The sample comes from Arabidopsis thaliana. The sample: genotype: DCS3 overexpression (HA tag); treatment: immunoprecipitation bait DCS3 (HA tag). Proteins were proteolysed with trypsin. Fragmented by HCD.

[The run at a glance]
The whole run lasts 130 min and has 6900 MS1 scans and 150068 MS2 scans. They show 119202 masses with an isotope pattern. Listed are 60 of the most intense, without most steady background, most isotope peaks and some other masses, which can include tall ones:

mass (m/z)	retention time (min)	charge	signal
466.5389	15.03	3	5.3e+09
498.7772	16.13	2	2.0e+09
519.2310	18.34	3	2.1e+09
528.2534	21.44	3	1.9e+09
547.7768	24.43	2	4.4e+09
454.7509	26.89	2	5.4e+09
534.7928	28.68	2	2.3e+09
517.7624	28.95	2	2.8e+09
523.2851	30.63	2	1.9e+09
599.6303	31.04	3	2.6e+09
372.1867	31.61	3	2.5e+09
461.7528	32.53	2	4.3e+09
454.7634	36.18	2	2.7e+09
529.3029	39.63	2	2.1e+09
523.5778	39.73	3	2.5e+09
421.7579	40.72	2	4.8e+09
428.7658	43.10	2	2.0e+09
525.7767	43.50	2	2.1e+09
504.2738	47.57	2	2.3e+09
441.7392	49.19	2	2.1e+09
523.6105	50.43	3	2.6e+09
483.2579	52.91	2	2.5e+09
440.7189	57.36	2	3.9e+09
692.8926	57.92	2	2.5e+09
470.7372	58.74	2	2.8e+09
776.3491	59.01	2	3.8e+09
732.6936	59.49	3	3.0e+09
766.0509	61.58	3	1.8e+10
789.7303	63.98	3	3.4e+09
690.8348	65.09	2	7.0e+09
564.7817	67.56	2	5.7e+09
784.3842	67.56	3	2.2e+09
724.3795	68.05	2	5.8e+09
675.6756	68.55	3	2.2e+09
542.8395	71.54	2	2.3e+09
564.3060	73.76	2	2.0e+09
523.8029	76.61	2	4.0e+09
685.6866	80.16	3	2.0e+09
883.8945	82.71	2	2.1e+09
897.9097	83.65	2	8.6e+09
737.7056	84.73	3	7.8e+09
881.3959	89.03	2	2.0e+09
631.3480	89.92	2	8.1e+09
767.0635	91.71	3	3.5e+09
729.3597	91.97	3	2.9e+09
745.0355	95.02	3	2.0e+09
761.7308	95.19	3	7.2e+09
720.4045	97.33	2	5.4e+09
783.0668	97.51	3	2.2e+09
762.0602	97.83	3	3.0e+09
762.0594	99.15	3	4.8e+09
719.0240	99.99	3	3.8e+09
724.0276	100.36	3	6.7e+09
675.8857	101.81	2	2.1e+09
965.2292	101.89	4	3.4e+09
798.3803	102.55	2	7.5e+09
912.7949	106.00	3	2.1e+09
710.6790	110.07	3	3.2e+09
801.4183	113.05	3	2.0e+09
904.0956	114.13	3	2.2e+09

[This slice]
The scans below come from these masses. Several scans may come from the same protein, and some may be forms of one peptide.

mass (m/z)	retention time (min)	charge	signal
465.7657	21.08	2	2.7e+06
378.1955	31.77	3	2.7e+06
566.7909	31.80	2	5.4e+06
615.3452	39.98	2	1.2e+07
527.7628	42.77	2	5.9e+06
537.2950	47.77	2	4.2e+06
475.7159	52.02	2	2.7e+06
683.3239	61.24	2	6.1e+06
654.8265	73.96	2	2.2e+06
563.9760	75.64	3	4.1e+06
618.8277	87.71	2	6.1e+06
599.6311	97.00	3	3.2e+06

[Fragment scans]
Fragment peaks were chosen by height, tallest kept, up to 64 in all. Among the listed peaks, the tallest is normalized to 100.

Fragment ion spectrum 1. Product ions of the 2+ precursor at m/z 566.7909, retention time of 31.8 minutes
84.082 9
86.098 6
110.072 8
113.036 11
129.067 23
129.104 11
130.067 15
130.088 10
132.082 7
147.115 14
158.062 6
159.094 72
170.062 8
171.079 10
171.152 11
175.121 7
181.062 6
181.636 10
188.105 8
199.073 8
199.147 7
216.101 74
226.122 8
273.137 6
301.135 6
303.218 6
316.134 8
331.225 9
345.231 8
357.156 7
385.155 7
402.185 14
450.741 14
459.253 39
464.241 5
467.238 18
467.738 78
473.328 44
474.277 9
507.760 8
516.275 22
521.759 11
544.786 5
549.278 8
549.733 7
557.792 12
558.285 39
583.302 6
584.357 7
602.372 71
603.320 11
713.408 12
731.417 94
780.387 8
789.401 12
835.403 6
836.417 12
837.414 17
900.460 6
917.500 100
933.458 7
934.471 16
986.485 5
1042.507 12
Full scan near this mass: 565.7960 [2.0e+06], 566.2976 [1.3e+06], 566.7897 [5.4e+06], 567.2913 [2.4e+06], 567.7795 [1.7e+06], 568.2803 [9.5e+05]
Labelled peaks: y1 +K (147.115) | y2 +R (303.218) | y4 +GL (473.328) | y5 +E (602.372) | y6 +E (731.417) | y7 +W (917.500) | y7++ (459.253) | y8++ +N (516.275) | b2 +TN (216.101) | b3 +W (402.185) | b8 (986.485) | y1-H2O (129.104) | y1-NH3 (130.088) | y5-H2O (584.357) | y6-H2O (713.408) | y7-NH3++ (450.741) | y8-NH3++ (507.760) | b2-NH3 (199.073) | b3-NH3 (385.155) | a2 (188.105) | prec-H2O++ (557.792) | prec-NH3++ (558.285) | int(NW-CO) (273.137) | int(NW) (301.135) | int(WE) (316.134) | imm K-NH3 (84.082) | imm L/I (86.098) | imm W (159.094)
Best candidate: TNWEEGLRK, 99%
Source protein: Trifunctional UDP-glucose 4,6-dehydratase/UDP-4-keto-6-deoxy-D-glucose 3,5-epimerase/UDP-4-keto-L-rhamnose-reductase RHM3 (RHM3, Q9LH76)

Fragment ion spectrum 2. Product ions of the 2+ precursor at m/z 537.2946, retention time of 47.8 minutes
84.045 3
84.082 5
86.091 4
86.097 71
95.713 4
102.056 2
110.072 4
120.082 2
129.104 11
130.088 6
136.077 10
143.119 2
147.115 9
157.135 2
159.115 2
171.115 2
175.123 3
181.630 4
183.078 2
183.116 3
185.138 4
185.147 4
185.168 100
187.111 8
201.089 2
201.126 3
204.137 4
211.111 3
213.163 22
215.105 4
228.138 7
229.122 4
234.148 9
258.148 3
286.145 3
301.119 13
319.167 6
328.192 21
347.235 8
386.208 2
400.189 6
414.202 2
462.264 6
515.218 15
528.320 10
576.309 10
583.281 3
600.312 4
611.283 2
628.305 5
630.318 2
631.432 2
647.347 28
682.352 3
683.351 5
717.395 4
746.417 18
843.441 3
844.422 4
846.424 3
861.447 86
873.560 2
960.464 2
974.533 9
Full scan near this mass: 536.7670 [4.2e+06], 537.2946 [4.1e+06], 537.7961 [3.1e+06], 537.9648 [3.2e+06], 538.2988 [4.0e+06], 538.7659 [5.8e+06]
Labelled peaks: y1 +K (147.115) | y2 +S (234.148) | y3 +I (347.235) | y4 +D (462.264) | y5 +N (576.309) | y6 +A (647.347) | y7 +V (746.417) | y8 +D (861.447) | y9 +I (974.533) | b2 +VI (213.163) | b3 +D (328.192) | y1-H2O (129.104) | y1-NH3 (130.088) | y6-NH3 (630.318) | y8-H2O (843.441) | y8-NH3 (844.422) | a2 (185.168) | int(VA-CO) (143.119) | int(VA) (171.115) | int(IS-H2O) (183.116) | int(DV-CO) (187.111) | int(IS) (201.126) | int(DV) (215.105) | int(ID) (229.122) | int(DVA) (286.145) | int(AND) (301.119) | int(DVAN) (400.189) | int(ANDI) (414.202) | imm K-NH3 (84.082) | imm L/I (86.097)
Best candidate: VIDVANDISK, 99%
Source protein: Trifunctional UDP-glucose 4,6-dehydratase/UDP-4-keto-6-deoxy-D-glucose 3,5-epimerase/UDP-4-keto-L-rhamnose-reductase RHM3 (RHM3, Q9LH76)

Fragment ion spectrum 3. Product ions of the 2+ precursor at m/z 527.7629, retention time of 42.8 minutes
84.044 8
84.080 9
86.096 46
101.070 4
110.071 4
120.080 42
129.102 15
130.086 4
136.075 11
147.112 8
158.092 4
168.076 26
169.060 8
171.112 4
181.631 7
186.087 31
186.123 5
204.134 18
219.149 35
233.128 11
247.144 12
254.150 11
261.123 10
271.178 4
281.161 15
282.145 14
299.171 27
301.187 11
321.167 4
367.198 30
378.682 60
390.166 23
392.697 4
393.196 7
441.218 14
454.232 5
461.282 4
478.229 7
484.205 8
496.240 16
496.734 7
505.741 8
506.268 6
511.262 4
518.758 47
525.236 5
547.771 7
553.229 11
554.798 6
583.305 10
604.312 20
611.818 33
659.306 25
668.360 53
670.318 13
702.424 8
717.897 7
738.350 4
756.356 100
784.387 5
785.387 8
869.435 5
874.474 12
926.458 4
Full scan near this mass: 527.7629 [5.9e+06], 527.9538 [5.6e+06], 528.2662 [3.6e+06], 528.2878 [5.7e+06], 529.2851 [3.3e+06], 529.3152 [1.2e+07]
Labelled peaks: y1 +K (147.112) | y2 +G (204.134) | y3 +Y (367.198) | y4 +E (496.240) | y5 +Y (659.306) | y6 +P (756.356) | y6++ (378.682) | y7 +I (869.435) | y8 +G (926.458) | b2 +QG (186.087) | b3 +I (299.171) | y1-H2O (129.102) | y1-NH3 (130.086) | y2-H2O (186.123) | y4-H2O (478.229) | y6-H2O (738.350) | b2-H2O (168.076) | b2-NH3 (169.060) | b3-H2O (281.161) | b3-NH3 (282.145) | b6-H2O (670.318) | a1 (101.070) | a2 (158.092) | a3 (271.178) | prec-H2O++ (518.758) | int(GI) (171.112) | int(PY-CO) (233.128) | int(PY) (261.123) | int(PYE) (390.166) | int(PYEY) (553.229) | imm E-H2O (84.044) | imm K-NH3 (84.080) | imm L/I (86.096) | imm Y (136.075)
Best candidate: QGIPYEYGK, 99%
Source protein: Trifunctional UDP-glucose 4,6-dehydratase/UDP-4-keto-6-deoxy-D-glucose 3,5-epimerase/UDP-4-keto-L-rhamnose-reductase RHM3 (RHM3, Q9LH76)

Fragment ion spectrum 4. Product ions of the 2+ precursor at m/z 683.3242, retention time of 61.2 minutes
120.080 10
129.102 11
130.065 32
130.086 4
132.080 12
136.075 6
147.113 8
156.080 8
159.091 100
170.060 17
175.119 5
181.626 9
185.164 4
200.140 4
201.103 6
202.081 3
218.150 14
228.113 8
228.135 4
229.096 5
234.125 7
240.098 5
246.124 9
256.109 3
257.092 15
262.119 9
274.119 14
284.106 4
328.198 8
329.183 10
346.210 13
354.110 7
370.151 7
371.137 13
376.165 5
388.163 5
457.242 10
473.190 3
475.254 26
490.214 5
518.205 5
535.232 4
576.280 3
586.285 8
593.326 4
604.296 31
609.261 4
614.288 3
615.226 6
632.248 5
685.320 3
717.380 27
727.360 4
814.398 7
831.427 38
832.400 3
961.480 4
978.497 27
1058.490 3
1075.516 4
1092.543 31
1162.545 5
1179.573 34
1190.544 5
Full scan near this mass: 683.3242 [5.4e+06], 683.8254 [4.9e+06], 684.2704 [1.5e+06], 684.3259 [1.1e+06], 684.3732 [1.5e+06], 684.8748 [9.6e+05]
Labelled peaks: y1 +K (147.113) | y2 +A (218.150) | y3 +Q (346.210) | y4 +E (475.254) | y5 +E (604.296) | y6 +L (717.380) | y7 +N (831.427) | y8 +F (978.497) | y9 +N (1092.543) | y10 +S (1179.573) | b2 +WS (274.119) | b3 +N (388.163) | b4 +F (535.232) | y1-H2O (129.102) | y1-NH3 (130.086) | y2-H2O (200.140) | y3-H2O (328.198) | y3-NH3 (329.183) | y4-H2O (457.242) | y5-H2O (586.285) | y7-NH3 (814.398) | y9-NH3 (1075.516) | y10-NH3 (1162.545) | b2-H2O (256.109) | b3-H2O (370.151) | b3-NH3 (371.137) | b4-NH3 (518.205) | b5-NH3 (632.248) | a2 (246.124) | int(SN) (202.081) | int(NL) (228.135) | int(NF-CO) (234.125) | int(NF) (262.119) | int(NFN) (376.165) | imm F (120.080) | imm W (159.091)
Best candidate: WSNFNLEEQAK, 99%
Source protein: Trifunctional UDP-glucose 4,6-dehydratase/UDP-4-keto-6-deoxy-D-glucose 3,5-epimerase/UDP-4-keto-L-rhamnose-reductase RHM3 (RHM3, Q9LH76)

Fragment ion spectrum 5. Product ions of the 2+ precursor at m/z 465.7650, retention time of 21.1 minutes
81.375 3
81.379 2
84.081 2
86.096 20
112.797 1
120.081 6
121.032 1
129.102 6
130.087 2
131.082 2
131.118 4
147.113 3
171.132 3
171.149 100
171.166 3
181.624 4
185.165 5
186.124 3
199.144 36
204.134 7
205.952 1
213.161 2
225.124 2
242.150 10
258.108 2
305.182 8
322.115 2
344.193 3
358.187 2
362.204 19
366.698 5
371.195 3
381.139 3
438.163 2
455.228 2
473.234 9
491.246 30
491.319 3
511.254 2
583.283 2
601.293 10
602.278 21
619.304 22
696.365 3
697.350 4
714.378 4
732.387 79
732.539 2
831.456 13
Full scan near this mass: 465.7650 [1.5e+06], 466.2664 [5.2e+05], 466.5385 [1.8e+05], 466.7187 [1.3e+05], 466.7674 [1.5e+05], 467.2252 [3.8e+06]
Labelled peaks: y1 +K (147.113) | y2 +G (204.134) | y3 +T (305.182) | y4 +G (362.204) | y5 +E (491.246) | y6 +Q (619.304) | y7 +L (732.387) | y7++ (366.698) | y8 +V (831.456) | b2 +VV (199.144) | y1-H2O (129.102) | y1-NH3 (130.087) | y2-H2O (186.124) | y4-H2O (344.193) | y5-H2O (473.234) | y6-H2O (601.293) | y6-NH3 (602.278) | y7-H2O (714.378) | y7-NH3++ (358.187) | a2 (171.149) | int(VL-CO) (185.165) | int(VL) (213.161) | int(LQ) (242.150) | int(QE) (258.108) | int(LQE) (371.195) | imm K-NH3 (84.081) | imm L/I (86.096)
Best candidate: VVLQEGTGK, 99%
Source protein: Small ribosomal subunit protein uS9c (RPS9, Q9XJ27)

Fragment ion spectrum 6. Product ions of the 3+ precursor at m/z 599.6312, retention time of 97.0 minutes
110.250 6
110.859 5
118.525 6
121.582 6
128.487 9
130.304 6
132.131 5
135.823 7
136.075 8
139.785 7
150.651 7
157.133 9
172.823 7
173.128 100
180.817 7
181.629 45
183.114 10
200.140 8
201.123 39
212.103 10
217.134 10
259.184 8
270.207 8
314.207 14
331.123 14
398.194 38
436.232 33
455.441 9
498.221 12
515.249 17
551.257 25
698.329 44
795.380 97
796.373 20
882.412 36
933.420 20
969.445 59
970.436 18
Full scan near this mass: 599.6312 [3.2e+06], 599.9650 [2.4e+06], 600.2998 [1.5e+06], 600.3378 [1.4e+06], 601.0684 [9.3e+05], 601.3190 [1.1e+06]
Labelled peaks: y3 +FNR (436.232) | y4 +D (551.257) | y5 +F (698.329) | y6 +P (795.380) | y6++ (398.194) | y7 +S (882.412) | y8 +S (969.445) | b2 +SI (201.123) | b3 +I (314.207) | b2-H2O (183.114) | a2 (173.128) | int(SEN) (331.123)
Best candidate: SIIASENLSSPFDFNR, 99%
Source protein: Probable calcium-binding protein CML13 (CML13, Q94AZ4)

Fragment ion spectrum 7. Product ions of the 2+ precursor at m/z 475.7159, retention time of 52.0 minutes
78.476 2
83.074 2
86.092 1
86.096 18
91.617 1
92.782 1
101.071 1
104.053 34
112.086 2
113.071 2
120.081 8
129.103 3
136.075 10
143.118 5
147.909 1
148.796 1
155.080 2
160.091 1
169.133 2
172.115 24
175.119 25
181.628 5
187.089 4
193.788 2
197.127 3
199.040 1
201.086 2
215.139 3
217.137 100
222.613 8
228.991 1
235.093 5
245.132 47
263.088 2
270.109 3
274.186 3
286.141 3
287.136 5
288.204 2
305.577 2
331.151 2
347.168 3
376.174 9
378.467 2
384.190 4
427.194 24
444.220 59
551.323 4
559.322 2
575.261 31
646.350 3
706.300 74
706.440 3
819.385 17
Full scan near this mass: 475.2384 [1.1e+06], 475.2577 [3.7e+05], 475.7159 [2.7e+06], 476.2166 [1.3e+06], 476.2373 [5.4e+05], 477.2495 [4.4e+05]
Labelled peaks: y1 +R (175.119) | y3 +GD (347.168) | y4 +P (444.220) | y4++ (222.613) | y5 +M (575.261) | y6 +M (706.300) | y7 +L (819.385) | b2 +ML (245.132) | b3 +M (376.174) | y4-NH3 (427.194) | a2 (217.137) | int(PG) (155.080) | int(MM-CO) (235.093) | int(MM) (263.088) | int(PGD) (270.109) | imm L/I (86.096) | imm M (104.053) | imm R-NH3 (112.086)
Best candidate: MLMMPGDR, 99%
Source protein: Trifunctional UDP-glucose 4,6-dehydratase/UDP-4-keto-6-deoxy-D-glucose 3,5-epimerase/UDP-4-keto-L-rhamnose-reductase RHM3 (RHM3, Q9LH76)

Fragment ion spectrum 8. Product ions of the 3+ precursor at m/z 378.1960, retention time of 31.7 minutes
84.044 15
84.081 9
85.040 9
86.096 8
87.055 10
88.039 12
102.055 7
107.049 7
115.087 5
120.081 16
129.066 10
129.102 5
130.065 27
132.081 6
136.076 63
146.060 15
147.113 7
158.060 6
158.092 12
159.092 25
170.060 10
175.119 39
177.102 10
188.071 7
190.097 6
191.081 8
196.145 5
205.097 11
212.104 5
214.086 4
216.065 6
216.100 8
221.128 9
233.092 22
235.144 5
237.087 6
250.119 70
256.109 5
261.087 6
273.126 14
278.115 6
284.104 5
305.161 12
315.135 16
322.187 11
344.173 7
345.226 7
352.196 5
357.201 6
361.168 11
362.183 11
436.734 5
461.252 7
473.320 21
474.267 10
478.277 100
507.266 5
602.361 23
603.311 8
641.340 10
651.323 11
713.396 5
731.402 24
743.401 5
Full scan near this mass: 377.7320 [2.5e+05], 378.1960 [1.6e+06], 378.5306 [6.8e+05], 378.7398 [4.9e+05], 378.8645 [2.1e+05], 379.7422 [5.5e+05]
The same neutral mass as scan 1, at another charge and at about the same time. The peaks in common include scan 1's b2, y1, y4, y5 and y6.
Labelled peaks: y1 +K (147.113) | y4 +GLR (473.320) | y5 +E (602.361) | y6 +E (731.402) | b2 +TN (216.100) | y1-H2O (129.102) | y6-H2O (713.396) | y6-H2O++ (357.201) | y8-H2O++ (507.266) | imm E-H2O (84.044) | imm K-NH3 (84.081) | imm L/I (86.096) | imm N (87.055) | imm E (102.055) | imm W (159.092)
Best candidate: TNWEEGLRK, 99%
Source protein: Trifunctional UDP-glucose 4,6-dehydratase/UDP-4-keto-6-deoxy-D-glucose 3,5-epimerase/UDP-4-keto-L-rhamnose-reductase RHM3 (RHM3, Q9LH76)

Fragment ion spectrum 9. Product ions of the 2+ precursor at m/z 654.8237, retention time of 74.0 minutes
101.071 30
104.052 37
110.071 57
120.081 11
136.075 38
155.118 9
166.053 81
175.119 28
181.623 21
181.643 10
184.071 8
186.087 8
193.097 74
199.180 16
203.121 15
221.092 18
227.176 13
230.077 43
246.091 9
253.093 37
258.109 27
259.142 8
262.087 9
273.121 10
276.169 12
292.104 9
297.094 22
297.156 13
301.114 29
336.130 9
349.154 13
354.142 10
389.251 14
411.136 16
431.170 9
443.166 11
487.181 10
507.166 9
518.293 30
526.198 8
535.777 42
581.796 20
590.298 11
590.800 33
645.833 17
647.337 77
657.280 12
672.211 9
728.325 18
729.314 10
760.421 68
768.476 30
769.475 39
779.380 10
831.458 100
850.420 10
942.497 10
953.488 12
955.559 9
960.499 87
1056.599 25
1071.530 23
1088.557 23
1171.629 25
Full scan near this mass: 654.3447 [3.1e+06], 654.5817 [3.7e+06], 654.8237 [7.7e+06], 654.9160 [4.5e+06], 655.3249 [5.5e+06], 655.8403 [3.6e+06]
Labelled peaks: y1 +R (175.119) | y2 +T (276.169) | y3 +I (389.251) | y4 +E (518.293) | y5 +E (647.337) | y6 +I (760.421) | y7 +A (831.458) | y8 +E (960.499) | y9 +Q (1088.557) | b2 +GY (221.092) | b3 +Q (349.154) | y2-NH3 (259.142) | y8-H2O (942.497) | y9-NH3 (1071.530) | y9-H2O++ (535.777) | a2 (193.097) | int(QE) (258.109) | imm Q (101.071) | imm Y (136.075)
Best candidate: GYQEAIEEITR, 99%
Source protein: Squalene synthase 1 (SQS1, P53799)

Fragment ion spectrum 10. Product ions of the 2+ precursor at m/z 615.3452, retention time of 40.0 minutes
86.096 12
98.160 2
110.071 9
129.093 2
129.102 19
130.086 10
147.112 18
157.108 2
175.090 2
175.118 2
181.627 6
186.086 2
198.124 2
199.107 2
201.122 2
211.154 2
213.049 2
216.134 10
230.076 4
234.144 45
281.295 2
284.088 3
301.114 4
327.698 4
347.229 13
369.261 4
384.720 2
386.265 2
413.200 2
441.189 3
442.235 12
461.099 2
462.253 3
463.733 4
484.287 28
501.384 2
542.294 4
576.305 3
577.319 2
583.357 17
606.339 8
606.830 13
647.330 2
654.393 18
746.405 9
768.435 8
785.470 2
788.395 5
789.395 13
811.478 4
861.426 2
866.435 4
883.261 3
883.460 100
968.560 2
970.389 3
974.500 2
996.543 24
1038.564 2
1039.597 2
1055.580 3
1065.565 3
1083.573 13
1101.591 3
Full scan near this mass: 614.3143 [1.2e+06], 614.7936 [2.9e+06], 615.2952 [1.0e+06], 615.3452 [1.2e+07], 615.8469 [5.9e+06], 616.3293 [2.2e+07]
Against scan 2, this peptide measures about 156.10 Da heavier. The peaks in common include that scan's y1, y2, y3, y4, y5 and y7. Shifted by that mass: scan 2's b2 to 369.261 (b3 here), b3 to 484.287 (b4 here).
Labelled peaks: y1 +K (147.112) | y2 +S (234.144) | y3 +I (347.229) | y4 +D (462.253) | y5 +N (576.305) | y6 +A (647.330) | y7 +V (746.405) | y8 +D (861.426) | y9 +I (974.500) | b3 +RVI (369.261) | b4 +D (484.287) | b5 +V (583.357) | b6 +A (654.393) | b6++ (327.698) | b7 +N (768.435) | b7++ (384.720) | b8 +D (883.460) | b8++ (442.235) | b9 +I (996.543) | b10 +S (1083.573) | b10++ (542.294) | y1-H2O (129.102) | y1-NH3 (130.086) | y2-H2O (216.134) | y10-H2O (1055.580) | b8-NH3 (866.435) | b10-H2O (1065.565) | prec-H2O++ (606.339) | prec-NH3++ (606.830) | int(AN) (186.086) | int(IS) (201.122) | int(ND) (230.076) | int(AND) (301.114) | imm L/I (86.096)
Best candidate: RVIDVANDISK, 99%
Source protein: Trifunctional UDP-glucose 4,6-dehydratase/UDP-4-keto-6-deoxy-D-glucose 3,5-epimerase/UDP-4-keto-L-rhamnose-reductase RHM3 (RHM3, Q9LH76)

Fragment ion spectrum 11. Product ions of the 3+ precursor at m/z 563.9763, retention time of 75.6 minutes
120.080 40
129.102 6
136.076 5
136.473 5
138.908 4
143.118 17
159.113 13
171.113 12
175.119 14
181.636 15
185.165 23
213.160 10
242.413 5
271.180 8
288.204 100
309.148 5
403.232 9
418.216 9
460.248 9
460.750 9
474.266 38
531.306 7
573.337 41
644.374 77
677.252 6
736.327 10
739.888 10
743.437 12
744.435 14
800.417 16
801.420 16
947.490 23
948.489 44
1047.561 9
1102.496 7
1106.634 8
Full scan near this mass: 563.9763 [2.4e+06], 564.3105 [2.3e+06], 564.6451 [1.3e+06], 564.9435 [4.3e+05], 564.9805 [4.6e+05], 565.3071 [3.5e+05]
Labelled peaks: y1 +R (175.119) | y2 +L (288.204) | y3 +D (403.232) | y4 +A (474.266) | y5 +V (573.337) | y6 +A (644.374) | y7 +V (743.437) | b2 +VL (213.160) | b8 (800.417) | b9 +F (947.490) | y2-NH3 (271.180) | a2 (185.165) | int(VA-CO) (143.118) | int(VA) (171.113) | imm F (120.080) | b8 13C (801.420)
Best candidate: VLDKEGTGFVAVADLR, 99%
Source protein: Probable calcium-binding protein CML13 (CML13, Q94AZ4) (or a close relative)

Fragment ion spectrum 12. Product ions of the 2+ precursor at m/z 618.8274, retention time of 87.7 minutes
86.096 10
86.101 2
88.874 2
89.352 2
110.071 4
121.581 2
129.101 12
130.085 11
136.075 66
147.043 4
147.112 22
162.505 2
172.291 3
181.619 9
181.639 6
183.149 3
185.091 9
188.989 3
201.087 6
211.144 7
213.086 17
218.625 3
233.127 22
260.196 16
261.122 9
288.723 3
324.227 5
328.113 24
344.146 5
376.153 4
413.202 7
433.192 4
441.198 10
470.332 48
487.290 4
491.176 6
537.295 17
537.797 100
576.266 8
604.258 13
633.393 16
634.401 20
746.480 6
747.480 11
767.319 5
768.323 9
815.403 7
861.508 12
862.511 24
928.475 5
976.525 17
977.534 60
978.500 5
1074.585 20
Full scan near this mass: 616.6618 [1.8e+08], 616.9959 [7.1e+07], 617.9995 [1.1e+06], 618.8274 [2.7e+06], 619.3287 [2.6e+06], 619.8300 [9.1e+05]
Labelled peaks: y1 +K (147.112) | y2 +L (260.196) | y4 +PL (470.332) | y5 +Y (633.393) | y6 +I (746.480) | y7 +D (861.508) | y8 +D (976.525) | y9++ +P (537.295) | b2 +YP (261.122) | b3 +D (376.153) | b4 +D (491.176) | b5 +I (604.258) | b6 +Y (767.319) | y1-H2O (129.101) | y1-NH3 (130.085) | a2 (233.127) | a5 (576.266) | int(PL-CO) (183.149) | int(PD-CO) (185.091) | int(PL) (211.144) | int(PD) (213.086) | int(PLL) (324.227) | int(PDD) (328.113) | int(DDI) (344.146) | int(PDDI) (441.198) | int(IYPL) (487.290) | imm L/I (86.096) | imm Y (136.075)
Best candidate: YPDDIYPLLK, 99%
Source protein: Squalene synthase 1 (SQS1, P53799)

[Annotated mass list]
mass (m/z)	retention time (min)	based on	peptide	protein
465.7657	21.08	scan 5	VVLQEGTGK	RPS9
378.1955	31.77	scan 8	TNWEEGLRK	RHM3
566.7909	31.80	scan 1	TNWEEGLRK	RHM3
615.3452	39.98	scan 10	RVIDVANDISK	RHM3
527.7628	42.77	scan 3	QGIPYEYGK	RHM3
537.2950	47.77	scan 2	VIDVANDISK	RHM3
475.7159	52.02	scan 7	MLMMPGDR	RHM3
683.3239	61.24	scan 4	WSNFNLEEQAK	RHM3
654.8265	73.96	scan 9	GYQEAIEEITR	SQS1
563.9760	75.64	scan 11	VLDKEGTGFVAVADLR	CML13 (or a close relative)
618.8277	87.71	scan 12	YPDDIYPLLK	SQS1
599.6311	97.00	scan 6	SIIASENLSSPFDFNR	CML13

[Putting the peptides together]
- Scans 1, 2, 3, 4, 7, 8 and 10: 6 peptides of Trifunctional UDP-glucose 4,6-dehydratase/UDP-4-keto-6-deoxy-D-glucose 3,5-epimerase/UDP-4-keto-L-rhamnose-reductase RHM3 (RHM3, Q9LH76). These scans cover residues 257-267, 306-314, 339-346, 402-410 and 613-623 of its 664 residues.
- Scans 6 and 11: 2 peptides of Probable calcium-binding protein CML13 (CML13, Q94AZ4). These scans cover residues 52-67 and 91-106 of its 148 residues. 1 of the peptides could also come from a close relative.
- Scans 9 and 12: 2 peptides of Squalene synthase 1 (SQS1, P53799). These scans cover residues 10-19 and 135-145 of its 410 residues.